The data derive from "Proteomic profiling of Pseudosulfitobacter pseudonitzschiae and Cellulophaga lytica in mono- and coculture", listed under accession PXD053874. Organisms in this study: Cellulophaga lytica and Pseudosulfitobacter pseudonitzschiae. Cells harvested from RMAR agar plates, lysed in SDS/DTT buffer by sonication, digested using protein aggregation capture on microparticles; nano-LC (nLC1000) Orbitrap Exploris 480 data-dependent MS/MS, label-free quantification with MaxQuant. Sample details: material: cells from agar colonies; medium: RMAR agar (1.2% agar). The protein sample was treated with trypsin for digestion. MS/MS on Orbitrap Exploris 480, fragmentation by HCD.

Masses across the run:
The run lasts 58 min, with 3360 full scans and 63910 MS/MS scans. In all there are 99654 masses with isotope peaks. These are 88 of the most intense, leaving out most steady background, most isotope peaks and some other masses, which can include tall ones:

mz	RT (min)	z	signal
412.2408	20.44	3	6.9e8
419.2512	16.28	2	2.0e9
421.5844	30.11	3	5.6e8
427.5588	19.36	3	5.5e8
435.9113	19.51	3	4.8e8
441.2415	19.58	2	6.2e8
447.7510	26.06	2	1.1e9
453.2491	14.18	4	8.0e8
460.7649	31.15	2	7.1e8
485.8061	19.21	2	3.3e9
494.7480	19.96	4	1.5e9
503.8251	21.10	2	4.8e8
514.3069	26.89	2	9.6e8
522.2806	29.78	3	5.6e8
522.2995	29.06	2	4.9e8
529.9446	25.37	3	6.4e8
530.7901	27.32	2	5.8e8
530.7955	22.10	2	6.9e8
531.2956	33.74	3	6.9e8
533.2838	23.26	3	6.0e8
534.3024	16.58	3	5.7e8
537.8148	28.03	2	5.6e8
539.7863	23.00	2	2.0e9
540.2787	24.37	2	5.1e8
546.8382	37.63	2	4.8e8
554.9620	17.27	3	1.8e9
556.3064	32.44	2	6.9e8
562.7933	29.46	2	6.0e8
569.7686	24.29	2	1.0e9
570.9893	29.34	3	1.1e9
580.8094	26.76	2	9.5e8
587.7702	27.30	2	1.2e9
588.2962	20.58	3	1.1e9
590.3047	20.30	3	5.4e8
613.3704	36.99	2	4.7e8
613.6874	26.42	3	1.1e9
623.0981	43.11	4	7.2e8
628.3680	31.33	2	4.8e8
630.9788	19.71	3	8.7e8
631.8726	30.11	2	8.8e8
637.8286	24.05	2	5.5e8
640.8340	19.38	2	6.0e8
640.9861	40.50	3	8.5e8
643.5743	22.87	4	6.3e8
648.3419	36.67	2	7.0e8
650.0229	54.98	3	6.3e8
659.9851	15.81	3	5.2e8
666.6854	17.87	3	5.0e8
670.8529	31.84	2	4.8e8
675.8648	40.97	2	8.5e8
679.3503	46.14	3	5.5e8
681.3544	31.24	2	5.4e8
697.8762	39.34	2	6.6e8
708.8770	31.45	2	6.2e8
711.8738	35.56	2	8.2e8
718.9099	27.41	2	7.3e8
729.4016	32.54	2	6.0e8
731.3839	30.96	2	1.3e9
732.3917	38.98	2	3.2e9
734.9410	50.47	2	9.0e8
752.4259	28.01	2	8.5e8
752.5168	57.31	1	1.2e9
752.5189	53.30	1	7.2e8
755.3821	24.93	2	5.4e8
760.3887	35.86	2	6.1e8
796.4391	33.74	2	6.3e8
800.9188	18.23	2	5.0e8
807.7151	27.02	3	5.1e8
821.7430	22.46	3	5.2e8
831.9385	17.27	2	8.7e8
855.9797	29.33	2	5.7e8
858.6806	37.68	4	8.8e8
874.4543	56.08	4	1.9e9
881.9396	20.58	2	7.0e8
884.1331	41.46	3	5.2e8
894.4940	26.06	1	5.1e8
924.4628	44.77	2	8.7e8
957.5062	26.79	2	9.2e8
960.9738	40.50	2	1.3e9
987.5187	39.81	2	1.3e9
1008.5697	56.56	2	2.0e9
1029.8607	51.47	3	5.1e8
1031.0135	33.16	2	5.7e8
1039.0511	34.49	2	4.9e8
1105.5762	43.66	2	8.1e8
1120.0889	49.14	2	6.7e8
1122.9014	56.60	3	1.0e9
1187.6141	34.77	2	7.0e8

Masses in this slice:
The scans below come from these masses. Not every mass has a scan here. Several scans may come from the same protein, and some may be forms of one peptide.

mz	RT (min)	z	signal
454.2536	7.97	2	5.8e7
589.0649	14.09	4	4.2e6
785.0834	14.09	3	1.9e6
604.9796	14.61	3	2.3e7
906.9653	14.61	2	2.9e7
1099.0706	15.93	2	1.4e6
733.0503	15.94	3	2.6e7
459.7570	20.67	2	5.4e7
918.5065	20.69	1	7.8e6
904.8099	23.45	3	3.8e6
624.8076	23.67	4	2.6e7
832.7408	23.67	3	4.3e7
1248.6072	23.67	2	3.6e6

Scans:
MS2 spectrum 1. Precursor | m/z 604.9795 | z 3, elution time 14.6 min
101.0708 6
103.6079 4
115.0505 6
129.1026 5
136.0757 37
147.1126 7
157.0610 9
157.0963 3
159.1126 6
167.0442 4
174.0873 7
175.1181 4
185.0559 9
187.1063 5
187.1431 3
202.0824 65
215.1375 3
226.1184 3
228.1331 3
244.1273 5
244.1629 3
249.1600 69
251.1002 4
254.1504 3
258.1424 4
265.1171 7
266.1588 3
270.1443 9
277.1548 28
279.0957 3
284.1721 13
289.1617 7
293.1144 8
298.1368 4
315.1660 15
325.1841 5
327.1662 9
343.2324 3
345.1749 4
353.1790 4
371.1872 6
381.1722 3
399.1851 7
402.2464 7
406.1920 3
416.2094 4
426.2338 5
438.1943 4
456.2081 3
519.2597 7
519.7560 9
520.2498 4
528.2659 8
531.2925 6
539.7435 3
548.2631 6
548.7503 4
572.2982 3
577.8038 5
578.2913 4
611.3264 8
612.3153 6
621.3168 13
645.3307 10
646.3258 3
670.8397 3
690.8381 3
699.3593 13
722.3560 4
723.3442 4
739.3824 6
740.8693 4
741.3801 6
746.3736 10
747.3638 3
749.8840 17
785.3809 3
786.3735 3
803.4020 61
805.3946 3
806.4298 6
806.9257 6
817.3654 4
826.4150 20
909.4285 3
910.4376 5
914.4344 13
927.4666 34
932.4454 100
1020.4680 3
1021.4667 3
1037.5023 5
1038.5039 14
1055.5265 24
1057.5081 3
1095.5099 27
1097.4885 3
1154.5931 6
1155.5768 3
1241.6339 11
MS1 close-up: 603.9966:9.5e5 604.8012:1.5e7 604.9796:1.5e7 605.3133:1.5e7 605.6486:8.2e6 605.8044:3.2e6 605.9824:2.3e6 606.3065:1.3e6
Suggested sequence: SNLTGVSVQTSQNNVHK
Confidence in the match: confident, 99%
Alternative assignments: none
Labelled peaks: {"b2": 202.08, "y8": 927.47, "y9": 1055.53, "y7": 826.42, "y14^2": 749.88, "b3": 315.17, "y9-NH3": 1038.50, "y11^2": 621.32, "y13^2": 699.36, "y2": 284.17, "y11": 1241.63, "b2-NH3": 185.06, "y9-NH3^2": 519.76, "y5": 611.33, "y9^2": 528.27, "b4-NH3": 399.19, "y1": 147.11, "a2": 174.09, "y9-H2O^2": 519.26, "y15^2 iso1": 806.93, "y6": 739.38, "b8-NH3": 741.38, "y11-H2O^2": 612.32, "immonium Q": 101.07, "y15^2": 806.43, "y10": 1154.59, "y1-H2O": 129.10, "y9-H2O": 1037.50, "y10^2": 577.80, "int(GVS)": 244.13, "y8-NH3": 910.44, "y6-NH3": 722.36, "b4": 416.21, "y14-H2O^2": 740.87, "b3-NH3": 298.14, "int(TGVS)": 345.17, "y13-NH3^2": 690.84, "b11-NH3": 1057.51, "b6": 572.30, "y2-H2O": 266.16, "b5-NH3": 456.21, "int(GVS-H2O)": 226.12}
Likely interfering peptide: IYEGTNEINR/2 at m/z 604.80, with y1 175.12, b2 277.15, y2 289.16, y3 402.25, y4 531.29, y5 645.33, y7 803.40, y8 932.45, y9 1095.51

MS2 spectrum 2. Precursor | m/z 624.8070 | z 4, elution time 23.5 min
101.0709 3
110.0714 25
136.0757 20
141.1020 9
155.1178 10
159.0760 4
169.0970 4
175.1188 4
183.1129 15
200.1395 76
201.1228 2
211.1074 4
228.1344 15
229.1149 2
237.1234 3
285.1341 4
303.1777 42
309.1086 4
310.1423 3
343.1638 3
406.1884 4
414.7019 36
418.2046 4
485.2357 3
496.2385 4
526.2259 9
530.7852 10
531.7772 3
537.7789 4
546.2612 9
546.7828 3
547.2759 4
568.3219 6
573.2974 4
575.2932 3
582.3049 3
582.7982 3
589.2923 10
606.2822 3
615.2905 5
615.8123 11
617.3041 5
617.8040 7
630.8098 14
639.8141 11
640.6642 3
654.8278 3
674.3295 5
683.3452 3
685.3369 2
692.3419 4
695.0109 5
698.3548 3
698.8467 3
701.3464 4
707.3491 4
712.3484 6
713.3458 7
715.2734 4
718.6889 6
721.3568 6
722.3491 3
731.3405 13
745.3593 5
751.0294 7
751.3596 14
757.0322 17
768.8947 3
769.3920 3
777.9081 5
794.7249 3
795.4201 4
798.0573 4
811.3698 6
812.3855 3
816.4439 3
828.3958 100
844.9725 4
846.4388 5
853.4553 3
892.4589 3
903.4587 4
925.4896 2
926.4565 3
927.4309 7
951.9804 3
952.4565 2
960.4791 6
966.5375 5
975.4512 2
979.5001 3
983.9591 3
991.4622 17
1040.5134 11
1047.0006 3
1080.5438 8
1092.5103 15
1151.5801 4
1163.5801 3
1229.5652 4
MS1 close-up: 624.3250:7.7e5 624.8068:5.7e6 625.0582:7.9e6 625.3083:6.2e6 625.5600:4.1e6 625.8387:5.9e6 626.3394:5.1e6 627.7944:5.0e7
Suggested sequence: NLDAYNNHIVLHTYPGQQDQR
Confidence in the match: confident, 99%
Alternative assignments: none
Labelled peaks: {"y7": 828.40, "a2": 200.14, "y2": 303.18, "y7^2": 414.70, "immonium H": 110.07, "immonium Y": 136.08, "y19^3": 757.03, "y8": 991.46, "y9": 1092.51, "b2": 228.13, "y6": 731.34, "b15^3": 589.29, "int(PGQQD)": 526.23, "y4": 546.26, "y18^3": 718.69, "y7-NH3": 811.37, "y12-H2O^2": 712.35, "y12^2": 721.36, "y16^2": 960.48, "y5": 674.33, "y13^2": 777.91, "y14^2": 846.44, "y17^3": 695.01, "y10^2": 615.29, "y8^2": 496.24, "b2-NH3": 211.11, "y3": 418.20, "y1": 175.12, "y15^2": 903.46, "y10": 1229.57, "y7-NH3^2": 406.19, "y10-H2O^2": 606.28, "y20^3": 794.72, "y13-NH3^2": 769.39, "b3": 343.16, "y16^3": 640.66, "immonium Q": 101.07, "y13-H2O^2": 768.89}

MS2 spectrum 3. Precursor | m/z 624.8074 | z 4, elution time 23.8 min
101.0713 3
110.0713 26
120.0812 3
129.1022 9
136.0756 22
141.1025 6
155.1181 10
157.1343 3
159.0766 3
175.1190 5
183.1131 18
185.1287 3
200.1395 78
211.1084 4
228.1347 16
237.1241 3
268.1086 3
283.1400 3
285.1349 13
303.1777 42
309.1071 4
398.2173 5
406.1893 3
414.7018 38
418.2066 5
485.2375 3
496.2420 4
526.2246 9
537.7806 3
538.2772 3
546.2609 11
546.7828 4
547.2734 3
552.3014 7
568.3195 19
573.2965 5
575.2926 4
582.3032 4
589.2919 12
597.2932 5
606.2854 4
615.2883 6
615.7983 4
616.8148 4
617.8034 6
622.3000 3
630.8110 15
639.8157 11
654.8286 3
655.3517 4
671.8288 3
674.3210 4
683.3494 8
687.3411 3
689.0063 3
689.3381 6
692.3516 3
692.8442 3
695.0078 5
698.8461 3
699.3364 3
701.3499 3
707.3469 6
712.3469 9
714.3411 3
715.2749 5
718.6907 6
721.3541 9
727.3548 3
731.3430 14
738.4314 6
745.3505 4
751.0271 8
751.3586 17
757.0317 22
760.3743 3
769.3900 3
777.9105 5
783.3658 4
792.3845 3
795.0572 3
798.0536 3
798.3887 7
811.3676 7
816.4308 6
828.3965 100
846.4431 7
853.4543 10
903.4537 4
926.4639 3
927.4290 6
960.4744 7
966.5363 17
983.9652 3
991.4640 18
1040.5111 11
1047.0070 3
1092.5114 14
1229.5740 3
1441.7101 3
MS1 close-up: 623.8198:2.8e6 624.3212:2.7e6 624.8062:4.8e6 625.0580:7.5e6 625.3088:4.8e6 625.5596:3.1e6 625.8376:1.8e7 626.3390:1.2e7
Same precursor as scan 2 and at about the same time. The peaks in common include scan 2's y12^2, y13^2, y14^2, y15^2, y16^2, y17^3, y18^3 and y19^3.
Suggested sequence: NLDAYNNHIVLHTYPGQQDQR
Confidence in the match: confident, 99%
Alternative assignments: none
Labelled peaks: {"y7": 828.40, "a2": 200.14, "y2": 303.18, "y7^2": 414.70, "immonium H": 110.07, "immonium Y": 136.08, "y19^3": 757.03, "y8": 991.46, "b2": 228.13, "y9": 1092.51, "y6": 731.34, "b15^3": 589.29, "y4": 546.26, "int(PGQQD)": 526.22, "y12-H2O^2": 712.35, "y12^2": 721.35, "y7-NH3": 811.37, "y16^2": 960.47, "y14^2": 846.44, "y18^3": 718.69, "y10^2": 615.29, "y3": 418.21, "y13^2": 777.91, "y17^3": 695.01, "y1": 175.12, "y8^2": 496.24, "y5": 674.32, "y10-H2O^2": 606.29, "y15^2": 903.45, "b2-NH3": 211.11, "y10": 1229.57, "y7-NH3^2": 406.19, "y13-NH3^2": 769.39, "int(PGQ)": 283.14, "immonium Q": 101.07, "y11^2": 671.83, "y12": 1441.71}

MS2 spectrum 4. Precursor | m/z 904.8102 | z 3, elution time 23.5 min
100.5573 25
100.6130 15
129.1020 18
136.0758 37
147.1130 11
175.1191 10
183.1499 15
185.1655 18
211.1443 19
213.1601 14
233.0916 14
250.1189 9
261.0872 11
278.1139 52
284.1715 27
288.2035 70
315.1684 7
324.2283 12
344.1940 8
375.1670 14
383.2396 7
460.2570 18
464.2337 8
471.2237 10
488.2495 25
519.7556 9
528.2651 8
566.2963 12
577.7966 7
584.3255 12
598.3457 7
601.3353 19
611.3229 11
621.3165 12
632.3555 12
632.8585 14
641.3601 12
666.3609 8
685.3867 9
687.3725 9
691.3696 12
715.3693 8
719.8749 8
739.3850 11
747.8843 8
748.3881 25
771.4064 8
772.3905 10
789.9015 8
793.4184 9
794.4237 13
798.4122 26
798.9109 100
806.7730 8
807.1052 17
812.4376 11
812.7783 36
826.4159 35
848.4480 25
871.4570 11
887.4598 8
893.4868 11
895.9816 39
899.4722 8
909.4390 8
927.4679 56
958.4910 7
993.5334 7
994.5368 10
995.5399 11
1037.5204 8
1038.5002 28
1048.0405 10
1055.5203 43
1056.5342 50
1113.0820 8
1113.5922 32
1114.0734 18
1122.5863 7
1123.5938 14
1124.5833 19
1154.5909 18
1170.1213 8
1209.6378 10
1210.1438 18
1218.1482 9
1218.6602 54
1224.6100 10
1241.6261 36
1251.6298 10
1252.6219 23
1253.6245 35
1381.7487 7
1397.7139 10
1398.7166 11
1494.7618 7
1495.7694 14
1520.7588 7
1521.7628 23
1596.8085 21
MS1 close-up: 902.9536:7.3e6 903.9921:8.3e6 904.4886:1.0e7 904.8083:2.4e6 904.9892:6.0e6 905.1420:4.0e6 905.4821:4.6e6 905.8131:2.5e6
Against scan 1, this peptide measures about 899.49 Da heavier. Shared peaks include scan 1's y7, y8, y9, y9^2, y10, y10^2, y11 and y11^2.
Suggested sequence: YNPLIGNKSNLTGVSVQTSQNNVHK
Confidence in the match: confident, 99%
Alternative assignments: none
Labelled peaks: {"y8": 927.47, "b2": 278.11, "y20^2": 1056.53, "y9": 1055.52, "immonium Y": 136.08, "y11": 1241.63, "y7": 826.42, "y9-NH3": 1038.50, "y2": 284.17, "b4": 488.25, "b5": 601.34, "y23-NH3^2 iso1": 1210.14, "y10": 1154.59, "y1-H2O": 129.10, "a4": 460.26, "b3": 375.17, "y11^2": 621.32, "int(PLI)": 324.23, "y13 iso1": 1398.72, "b17^2": 893.49, "y6": 739.39, "y1": 147.11, "y23^3": 812.44, "y5": 611.32, "b2-NH3": 261.09, "y20-NH3^2": 1048.04, "y11-NH3": 1224.61, "b4-NH3": 471.22, "y23-NH3^2": 1209.64, "y13": 1397.71, "b7": 772.39, "a2": 250.12, "y9-NH3^2": 519.76, "y23^2": 1218.15, "b15-NH3^2": 771.41, "y9^2": 528.27, "y21^2": 1113.08, "y8^2": 464.23, "y9-H2O": 1037.52, "y10^2": 577.80, "y3": 383.24, "int(SNL)": 315.17}

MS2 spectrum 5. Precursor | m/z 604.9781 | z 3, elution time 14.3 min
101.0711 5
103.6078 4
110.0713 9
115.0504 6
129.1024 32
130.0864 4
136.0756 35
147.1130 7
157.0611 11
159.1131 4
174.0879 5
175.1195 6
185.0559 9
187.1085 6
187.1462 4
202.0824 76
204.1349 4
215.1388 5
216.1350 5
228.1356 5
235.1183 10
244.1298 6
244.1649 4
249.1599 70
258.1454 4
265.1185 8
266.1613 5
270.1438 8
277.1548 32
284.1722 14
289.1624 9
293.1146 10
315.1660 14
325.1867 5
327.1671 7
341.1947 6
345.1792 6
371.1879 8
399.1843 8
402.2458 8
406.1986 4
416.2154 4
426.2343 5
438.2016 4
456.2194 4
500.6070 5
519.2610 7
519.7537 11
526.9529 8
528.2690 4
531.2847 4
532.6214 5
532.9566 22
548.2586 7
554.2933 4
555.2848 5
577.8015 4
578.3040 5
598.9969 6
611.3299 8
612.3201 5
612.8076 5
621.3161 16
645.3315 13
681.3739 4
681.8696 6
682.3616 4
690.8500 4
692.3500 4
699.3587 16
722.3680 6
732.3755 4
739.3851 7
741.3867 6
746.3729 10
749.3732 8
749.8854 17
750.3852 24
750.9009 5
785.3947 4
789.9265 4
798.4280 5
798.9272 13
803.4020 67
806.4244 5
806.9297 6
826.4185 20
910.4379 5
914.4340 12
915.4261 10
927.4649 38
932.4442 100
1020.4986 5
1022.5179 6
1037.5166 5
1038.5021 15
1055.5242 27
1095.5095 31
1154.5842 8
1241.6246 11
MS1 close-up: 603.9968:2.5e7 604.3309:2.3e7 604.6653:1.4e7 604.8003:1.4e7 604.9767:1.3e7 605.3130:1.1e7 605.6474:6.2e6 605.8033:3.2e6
Same precursor as scan 1 and at about the same time. Recurring here: scan 1's y9^2, y10, y10^2, y11, y11^2, y13^2, y14^2 and y15^2.
Suggested sequence: SNLTGVSVQTSQNNVHK
Confidence in the match: confident, 99%
Alternative assignments: none
Labelled peaks: {"b2": 202.08, "y8": 927.46, "y1-H2O": 129.10, "y9": 1055.52, "y14^2 iso1": 750.39, "y7": 826.42, "y14^2": 749.89, "y11^2": 621.32, "y13^2": 699.36, "y9-NH3": 1038.50, "y2": 284.17, "b3": 315.17, "y11": 1241.62, "y9-NH3^2": 519.75, "immonium H": 110.07, "b2-NH3": 185.06, "y10": 1154.58, "b4-NH3": 399.18, "y5": 611.33, "y9-H2O^2": 519.26, "y1": 147.11, "y6": 739.39, "int(GVS)": 244.13, "y15^2 iso1": 806.93, "int(TGVS)": 345.18, "y11-NH3^2": 612.81, "y8-NH3": 910.44, "immonium Q": 101.07, "a2": 174.09, "y2-H2O": 266.16, "y9-H2O": 1037.52, "y15^2": 806.42, "y10^2 iso1": 578.30, "y9^2": 528.27, "int(QNNV)": 456.22, "int(TGV)": 258.15, "b6-H2O": 554.29, "y10^2": 577.80, "b4": 416.22, "y13-NH3^2": 690.85, "y1-NH3": 130.09}
Likely interfering peptide: IYEGTNEINR/2 at m/z 604.80, with y1 175.12, b2 277.15, y2 289.16, y3 402.25, b3 406.20, y5 645.33, y7 803.40, y8 932.44, y9 1095.51

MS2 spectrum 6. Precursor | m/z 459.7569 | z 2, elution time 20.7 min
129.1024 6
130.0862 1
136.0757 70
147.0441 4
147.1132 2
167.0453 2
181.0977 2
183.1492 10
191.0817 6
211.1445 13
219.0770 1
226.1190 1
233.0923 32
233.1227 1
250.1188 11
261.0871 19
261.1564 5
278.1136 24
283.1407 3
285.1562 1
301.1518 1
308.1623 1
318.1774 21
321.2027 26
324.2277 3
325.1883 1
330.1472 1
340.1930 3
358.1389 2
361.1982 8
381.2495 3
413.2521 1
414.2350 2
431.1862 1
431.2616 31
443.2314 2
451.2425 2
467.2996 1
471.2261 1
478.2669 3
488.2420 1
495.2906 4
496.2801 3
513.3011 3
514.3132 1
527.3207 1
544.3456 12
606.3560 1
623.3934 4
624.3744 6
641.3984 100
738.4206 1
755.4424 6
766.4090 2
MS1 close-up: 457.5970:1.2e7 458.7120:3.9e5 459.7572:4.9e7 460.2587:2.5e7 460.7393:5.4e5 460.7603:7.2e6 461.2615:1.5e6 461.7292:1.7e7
Compared with scan 4, this peptide measures about 1793.91 Da lighter. The peaks in common include scan 4's b2 and y1. Moved by the same mass, divided by the ion's charge: that scan's y23^2 to 321.20 (y6^2 here).
Suggested sequence: YNPLIGNK
Confidence in the match: confident, 99%
Alternative assignments: none
Labelled peaks: {"y6": 641.40, "immonium Y": 136.08, "y4": 431.26, "y6^2": 321.20, "b2": 278.11, "y3": 318.18, "b2-NH3": 261.09, "int(PL)": 211.14, "y5": 544.35, "a2": 250.12, "int(PL-CO)": 183.15, "y6-NH3": 624.37, "y7": 755.44, "y1-H2O": 129.10, "y2": 261.16, "int(PLIGN)": 495.29, "int(PLI)": 324.23, "int(PLIG)": 381.25, "y1": 147.11, "b3-NH3": 358.14, "p-NH3^2": 451.24, "y4-NH3": 414.24, "y3-NH3": 301.15, "int(NPL)": 325.19, "int(IGN)": 285.16, "y4-H2O": 413.25, "y5-NH3": 527.32, "b4-NH3": 471.23, "y7-NH3": 738.42, "y1-NH3": 130.09}

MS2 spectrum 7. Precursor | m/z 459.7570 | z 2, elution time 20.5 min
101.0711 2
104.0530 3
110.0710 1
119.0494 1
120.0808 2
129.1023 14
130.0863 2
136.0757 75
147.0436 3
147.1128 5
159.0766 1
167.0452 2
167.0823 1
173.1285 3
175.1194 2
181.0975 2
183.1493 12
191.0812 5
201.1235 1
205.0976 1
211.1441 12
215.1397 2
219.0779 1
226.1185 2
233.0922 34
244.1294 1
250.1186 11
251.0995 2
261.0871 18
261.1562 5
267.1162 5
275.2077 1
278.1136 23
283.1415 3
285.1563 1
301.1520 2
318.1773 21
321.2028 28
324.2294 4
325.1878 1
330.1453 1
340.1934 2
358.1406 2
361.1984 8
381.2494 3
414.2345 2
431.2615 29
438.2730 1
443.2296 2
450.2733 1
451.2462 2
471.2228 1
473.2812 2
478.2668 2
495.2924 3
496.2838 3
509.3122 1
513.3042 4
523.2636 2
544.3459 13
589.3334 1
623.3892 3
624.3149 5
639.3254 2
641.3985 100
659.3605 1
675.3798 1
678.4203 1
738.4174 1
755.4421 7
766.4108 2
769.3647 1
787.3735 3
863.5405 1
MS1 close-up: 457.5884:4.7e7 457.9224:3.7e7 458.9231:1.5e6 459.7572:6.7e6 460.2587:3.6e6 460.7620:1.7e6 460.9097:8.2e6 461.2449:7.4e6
The same precursor as scan 6 and at about the same time. Shared peaks include that scan's y1, y2, y3, y4, y5, y6, y6^2 and y7.
Suggested sequence: YNPLIGNK
Confidence in the match: confident, 99%
Alternative assignments: none
Labelled peaks: {"y6": 641.40, "immonium Y": 136.08, "y4": 431.26, "y6^2": 321.20, "b2": 278.11, "y3": 318.18, "b2-NH3": 261.09, "y1-H2O": 129.10, "y5": 544.35, "int(PL-CO)": 183.15, "int(PL)": 211.14, "a2": 250.12, "y7": 755.44, "y2": 261.16, "y1": 147.11, "int(PLI)": 324.23, "int(PLIGN)": 495.29, "int(PLIG)": 381.25, "b3-NH3": 358.14, "y4-NH3": 414.23, "y1-NH3": 130.09, "y3-NH3": 301.15, "p-NH3^2": 451.25, "b4-NH3": 471.22, "y7-NH3": 738.42, "int(NPL)": 325.19, "y2-NH3": 244.13, "int(IGN)": 285.16, "int(NPLI)": 438.27}

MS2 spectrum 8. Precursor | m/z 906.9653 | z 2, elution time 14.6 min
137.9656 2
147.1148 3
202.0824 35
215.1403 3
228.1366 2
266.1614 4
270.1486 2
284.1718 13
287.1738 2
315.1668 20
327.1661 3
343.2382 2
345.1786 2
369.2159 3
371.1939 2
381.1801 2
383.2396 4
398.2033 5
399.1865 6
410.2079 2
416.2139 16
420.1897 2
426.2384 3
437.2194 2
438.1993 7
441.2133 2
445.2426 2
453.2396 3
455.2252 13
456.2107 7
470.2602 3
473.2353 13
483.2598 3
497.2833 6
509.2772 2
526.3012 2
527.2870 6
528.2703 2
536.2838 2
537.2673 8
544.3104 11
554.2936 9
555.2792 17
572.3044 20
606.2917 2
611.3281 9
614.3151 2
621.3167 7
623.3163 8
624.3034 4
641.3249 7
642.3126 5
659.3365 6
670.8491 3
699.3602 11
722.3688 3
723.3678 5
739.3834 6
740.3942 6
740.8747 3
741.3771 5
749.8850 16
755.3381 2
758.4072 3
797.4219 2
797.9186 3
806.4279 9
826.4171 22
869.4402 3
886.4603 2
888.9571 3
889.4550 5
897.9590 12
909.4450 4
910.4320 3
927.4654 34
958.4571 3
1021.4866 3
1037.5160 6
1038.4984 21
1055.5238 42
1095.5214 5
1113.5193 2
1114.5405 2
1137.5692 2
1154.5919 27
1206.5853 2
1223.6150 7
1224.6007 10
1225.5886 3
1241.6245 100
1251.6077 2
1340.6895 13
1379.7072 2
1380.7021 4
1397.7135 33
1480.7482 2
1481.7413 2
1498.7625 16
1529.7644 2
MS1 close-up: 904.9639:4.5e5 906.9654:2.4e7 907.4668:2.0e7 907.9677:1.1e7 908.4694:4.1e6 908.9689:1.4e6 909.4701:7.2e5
Same neutral mass as scan 1, at another charge and at about the same time. Shared peaks include scan 1's y9, y9^2, y10, y11, y11^2, y13^2, y14^2 and y15^2.
Suggested sequence: SNLTGVSVQTSQNNVHK
Confidence in the match: confident, 99%
Alternative assignments: none
Labelled peaks: {"y11": 1241.62, "y9": 1055.52, "b2": 202.08, "y8": 927.47, "y13": 1397.71, "y10": 1154.59, "y7": 826.42, "y9-NH3": 1038.50, "b6": 572.30, "b3": 315.17, "b6-NH3": 555.28, "y14": 1498.76, "y14^2": 749.89, "b4": 416.21, "y2": 284.17, "y12": 1340.69, "b5-H2O": 455.23, "b5": 473.24, "p-H2O^2": 897.96, "a6": 544.31, "y13^2": 699.36, "y11-NH3": 1224.60, "y15^2": 806.43, "b6-H2O": 554.29, "y5": 611.33, "b7-H2O": 641.32, "y11^2": 621.32, "b5-NH3": 456.21, "y11-H2O": 1223.62, "y9-H2O": 1037.52, "b7": 659.34, "y4": 497.28, "b8-H2O": 740.39, "b4-NH3": 399.19, "y6": 739.38, "b4-H2O": 398.20, "b7-NH3": 642.31, "b8-NH3": 741.38, "y3": 383.24, "y2-H2O": 266.16, "y13-H2O iso1": 1380.70, "y12^2": 670.85, "y14-H2O^2": 740.87, "int(LT)": 215.14, "b8": 758.41, "y8-NH3": 910.43, "y1": 147.11, "y15-NH3^2": 797.92, "b9-NH3": 869.44, "y13-H2O": 1379.71, "a3": 287.17, "y10-NH3": 1137.57, "b9": 886.46, "y9^2": 528.27, "a5": 445.24, "y15-H2O^2": 797.42, "int(TGVS)": 345.18, "int(NL)": 228.14, "b15": 1529.76, "y14-NH3": 1481.74, "y14-H2O": 1480.75}

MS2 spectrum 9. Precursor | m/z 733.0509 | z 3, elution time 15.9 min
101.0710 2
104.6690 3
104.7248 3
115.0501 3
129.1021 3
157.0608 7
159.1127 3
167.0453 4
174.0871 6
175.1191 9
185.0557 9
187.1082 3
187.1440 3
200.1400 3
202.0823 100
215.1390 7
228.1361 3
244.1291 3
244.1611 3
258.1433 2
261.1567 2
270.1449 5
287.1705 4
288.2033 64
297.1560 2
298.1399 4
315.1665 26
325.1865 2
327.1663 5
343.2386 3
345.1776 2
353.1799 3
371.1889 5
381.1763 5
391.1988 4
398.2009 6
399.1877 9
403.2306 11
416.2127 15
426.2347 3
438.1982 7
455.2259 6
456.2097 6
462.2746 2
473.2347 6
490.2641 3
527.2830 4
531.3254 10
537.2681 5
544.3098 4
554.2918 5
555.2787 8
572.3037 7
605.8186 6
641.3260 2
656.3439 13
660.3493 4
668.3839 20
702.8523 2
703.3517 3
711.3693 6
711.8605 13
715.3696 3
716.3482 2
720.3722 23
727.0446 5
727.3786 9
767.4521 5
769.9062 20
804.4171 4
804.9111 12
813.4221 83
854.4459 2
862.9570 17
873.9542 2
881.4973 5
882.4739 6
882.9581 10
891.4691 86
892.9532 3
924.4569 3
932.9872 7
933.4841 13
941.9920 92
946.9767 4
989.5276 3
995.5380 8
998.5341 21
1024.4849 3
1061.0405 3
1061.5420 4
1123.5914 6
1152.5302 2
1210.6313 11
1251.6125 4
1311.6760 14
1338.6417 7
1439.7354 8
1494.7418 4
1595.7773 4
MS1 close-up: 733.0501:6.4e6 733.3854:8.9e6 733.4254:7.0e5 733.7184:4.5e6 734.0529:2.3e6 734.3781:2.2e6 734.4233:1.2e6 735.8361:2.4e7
Against scan 1, the neutral mass is about 384.21 Da heavier. Shared peaks include scan 1's b2, b3, b4 and b6. Moved by the same mass: that scan's y1 to 531.33 (y4 here), y2 to 668.38 (y5 here), y5 to 995.54 (y8 here), y6 to 1123.59 (y9 here), y7 to 1210.63 (y10 here).
Suggested sequence: SNLTGVSVQTSQNNVHKDIR
Confidence in the match: confident, 99%
Alternative assignments: none
Labelled peaks: {"b2": 202.08, "y17^2": 941.99, "y16^2": 891.47, "y14^2": 813.42, "y2": 288.20, "b3": 315.17, "y12^2": 720.37, "y18^2": 998.53, "y5": 668.38, "y13^2": 769.91, "y15^2": 862.96, "b4": 416.21, "y11": 1311.68, "y11^2": 656.34, "y12-NH3^2": 711.86, "y17-NH3^2": 933.48, "y14-NH3^2": 804.91, "y10": 1210.63, "y3": 403.23, "y16-NH3^2": 882.96, "y4": 531.33, "b4-NH3": 399.19, "p-NH3^3": 727.38, "y1": 175.12, "b2-NH3": 185.06, "y8": 995.54, "y12": 1439.74, "b6-NH3": 555.28, "b6": 572.30, "y17-H2O^2": 932.99, "int(LT)": 215.14, "y10^2": 605.82, "b5-H2O": 455.23, "y9": 1123.59, "b5-NH3": 456.21, "b5": 473.23, "a2": 174.09, "y12-H2O^2": 711.37, "b4-H2O": 398.20, "b6-H2O": 554.29, "p-H2O^3": 727.04, "y6": 767.45, "y7": 881.50, "b3-NH3": 298.14, "y14-H2O^2": 804.42, "a3": 287.17, "a6": 544.31, "int(LT-CO)": 187.14, "int(NL)": 228.14, "int(KD)": 244.13, "y18-H2O^2": 989.53, "int(NL-CO)": 200.14, "int(VS)": 187.11, "int(VS-CO)": 159.11, "y15-NH3^2": 854.45, "int(TGVS)": 345.18, "int(TGV)": 258.14, "b3-H2O": 297.16, "b7-H2O": 641.33, "immonium Q": 101.07}

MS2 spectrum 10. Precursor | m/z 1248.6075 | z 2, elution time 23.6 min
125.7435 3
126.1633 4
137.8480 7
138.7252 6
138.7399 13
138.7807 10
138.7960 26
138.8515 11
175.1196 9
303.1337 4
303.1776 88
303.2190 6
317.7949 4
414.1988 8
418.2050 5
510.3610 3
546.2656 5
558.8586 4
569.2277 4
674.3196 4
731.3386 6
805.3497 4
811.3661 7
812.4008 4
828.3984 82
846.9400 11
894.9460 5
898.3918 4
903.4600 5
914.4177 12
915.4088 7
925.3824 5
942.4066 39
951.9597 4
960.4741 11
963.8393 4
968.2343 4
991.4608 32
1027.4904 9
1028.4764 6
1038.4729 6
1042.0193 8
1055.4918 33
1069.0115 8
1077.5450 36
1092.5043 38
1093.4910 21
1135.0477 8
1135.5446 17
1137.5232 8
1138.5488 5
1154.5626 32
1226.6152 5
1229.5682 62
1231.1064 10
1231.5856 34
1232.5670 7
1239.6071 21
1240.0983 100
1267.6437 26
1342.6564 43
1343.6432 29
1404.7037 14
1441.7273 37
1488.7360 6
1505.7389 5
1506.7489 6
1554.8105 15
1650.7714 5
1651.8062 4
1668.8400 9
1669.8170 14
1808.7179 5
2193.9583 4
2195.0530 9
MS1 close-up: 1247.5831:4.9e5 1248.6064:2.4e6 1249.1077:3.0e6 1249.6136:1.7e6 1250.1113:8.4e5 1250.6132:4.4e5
Same neutral mass as scan 3, at another charge and at about the same time. Shared peaks include that scan's y6, y7, y8, y9, y10, y12, y15^2 and y16^2.
Suggested sequence: NLDAYNNHIVLHTYPGQQDQR
Confidence in the match: confident, 99%
Alternative assignments: none
Labelled peaks: {"p-NH3^2": 1240.10, "y2": 303.18, "y7": 828.40, "y10": 1229.57, "y11": 1342.66, "b8": 942.41, "y9": 1092.50, "y12": 1441.73, "y18^2": 1077.55, "b9": 1055.49, "b10": 1154.56, "y8": 991.46, "b11": 1267.64, "p-H2O^2": 1239.61, "y19^2 iso1": 1135.54, "y13": 1554.81, "b12": 1404.70, "a8": 914.42, "y16^2": 960.47, "y1": 175.12, "b14": 1668.84, "y18-NH3^2": 1069.01, "y17^2": 1042.02, "y19^2": 1135.05, "b4": 414.20, "b10-NH3": 1137.52, "y7-NH3": 811.37, "b13-NH3": 1488.74, "b13 iso1": 1506.75, "b9-NH3": 1038.47, "y6": 731.34, "y4": 546.27, "y15^2": 903.46, "y3": 418.21, "b13": 1505.74, "y15-NH3^2": 894.95, "b8-NH3": 925.38, "y5": 674.32, "b7": 805.35, "b14-NH3": 1651.81, "y16-NH3^2": 951.96}

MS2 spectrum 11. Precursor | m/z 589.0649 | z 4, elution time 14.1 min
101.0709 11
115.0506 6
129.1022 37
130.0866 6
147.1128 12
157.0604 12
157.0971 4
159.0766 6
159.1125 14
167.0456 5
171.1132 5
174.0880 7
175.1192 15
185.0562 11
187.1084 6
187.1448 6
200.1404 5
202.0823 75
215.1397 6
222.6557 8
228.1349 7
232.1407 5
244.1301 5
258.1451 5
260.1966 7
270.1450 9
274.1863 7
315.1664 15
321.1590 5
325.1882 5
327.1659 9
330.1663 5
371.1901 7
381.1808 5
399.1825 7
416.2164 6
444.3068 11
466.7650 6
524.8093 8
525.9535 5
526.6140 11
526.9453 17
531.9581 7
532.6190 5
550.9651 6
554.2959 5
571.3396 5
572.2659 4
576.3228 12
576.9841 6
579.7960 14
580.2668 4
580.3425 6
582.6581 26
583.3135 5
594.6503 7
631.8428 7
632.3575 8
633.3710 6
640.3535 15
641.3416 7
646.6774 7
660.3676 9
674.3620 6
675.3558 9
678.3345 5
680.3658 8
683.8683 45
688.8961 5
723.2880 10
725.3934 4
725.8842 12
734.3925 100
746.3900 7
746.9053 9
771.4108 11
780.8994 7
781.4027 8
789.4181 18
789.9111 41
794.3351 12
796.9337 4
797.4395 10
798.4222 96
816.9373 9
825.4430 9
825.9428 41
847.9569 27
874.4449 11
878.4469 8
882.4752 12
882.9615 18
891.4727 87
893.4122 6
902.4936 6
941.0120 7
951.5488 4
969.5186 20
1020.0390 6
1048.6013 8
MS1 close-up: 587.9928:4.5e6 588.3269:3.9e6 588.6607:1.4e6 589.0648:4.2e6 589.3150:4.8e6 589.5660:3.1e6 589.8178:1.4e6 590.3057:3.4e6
Relative to scan 9, this peptide measures about 156.10 Da heavier. Recurring here: scan 9's b2, b3, b4 and y1. Shifted by that mass, divided by the ion's charge: that scan's y2 to 444.31 (y3 here), y10^2 to 683.87 (y11^2 here), y11^2 to 734.39 (y12^2 here), y12^2 to 798.42 (y13^2 here), y13^2 to 847.96 (y14^2 here).
Suggested sequence: SNLTGVSVQTSQNNVHKDIRR
Confidence in the match: confident, 99%
Alternative assignments: none
Labelled peaks: {"y12^2": 734.39, "y13^2": 798.42, "y15^2": 891.47, "b2": 202.08, "y11^2": 683.87, "y13-NH3^2": 789.91, "int(GV-CO)": 129.10, "y14^2": 847.96, "y17^2": 969.52, "y13-H2O^2": 789.42, "y15-NH3^2": 882.96, "b3": 315.17, "y1": 175.12, "y10^2": 640.35, "int(VS-CO)": 159.11, "y9^2": 576.32, "y12-NH3^2": 725.88, "y15-H2O^2": 882.48, "y3": 444.31, "immonium Q": 101.07, "b2-NH3": 185.06, "y11-NH3^2": 675.36, "y3^2": 222.66, "y18^3": 680.37, "y10-NH3^2": 631.84, "a2": 174.09, "int(NL)": 228.13, "y17^3": 646.68, "y15^3": 594.65, "y16^2": 941.01, "int(TG)": 159.08, "int(VS)": 187.11, "b4": 416.22, "y18^2": 1020.04, "int(LT)": 215.14, "int(LT-CO)": 187.14, "int(NL-CO)": 200.14, "int(KD)": 244.13, "b6-H2O": 554.30, "int(TGV)": 258.15, "y13^3": 532.62, "int(GV)": 157.10, "y12-H2O^2": 725.39}
Likely interfering peptide: KPFISSIEKK/2 at m/z 588.85, with y1 147.11, b6 660.37, b8 902.49, y8 951.55, y9 1048.60

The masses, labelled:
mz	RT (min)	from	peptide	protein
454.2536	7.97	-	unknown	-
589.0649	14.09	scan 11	SNLTGVSVQTSQNNVHKDIRR	Carbohydrate binding family 6 (F0RDX6)
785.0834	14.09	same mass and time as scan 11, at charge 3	SNLTGVSVQTSQNNVHKDIRR	Carbohydrate binding family 6 (F0RDX6)
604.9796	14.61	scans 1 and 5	SNLTGVSVQTSQNNVHK	Carbohydrate binding family 6 (F0RDX6)
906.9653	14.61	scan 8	SNLTGVSVQTSQNNVHK	Carbohydrate binding family 6 (F0RDX6)
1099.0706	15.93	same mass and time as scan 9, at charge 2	SNLTGVSVQTSQNNVHKDIR	Carbohydrate binding family 6 (F0RDX6)
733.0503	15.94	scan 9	SNLTGVSVQTSQNNVHKDIR	Carbohydrate binding family 6 (F0RDX6)
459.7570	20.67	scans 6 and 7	YNPLIGNK	Carbohydrate binding family 6 (F0RDX6)
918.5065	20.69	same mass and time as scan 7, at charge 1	YNPLIGNK	Carbohydrate binding family 6 (F0RDX6)
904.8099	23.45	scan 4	YNPLIGNKSNLTGVSVQTSQNNVHK	Carbohydrate binding family 6 (F0RDX6)
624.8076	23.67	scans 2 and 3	NLDAYNNHIVLHTYPGQQDQR	Carbohydrate binding family 6 (F0RDX6)
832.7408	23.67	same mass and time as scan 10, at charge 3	NLDAYNNHIVLHTYPGQQDQR	Carbohydrate binding family 6 (F0RDX6)
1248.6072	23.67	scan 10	NLDAYNNHIVLHTYPGQQDQR	Carbohydrate binding family 6 (F0RDX6)

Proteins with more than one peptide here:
- Scans 1, 2, 3, 4, 5, 6, 7, 8, 9, 10 and 11: 6 peptides of Carbohydrate binding family 6 (Celly_3114, F0RDX6). These scans cover residues 413-462 of its 1233 residues.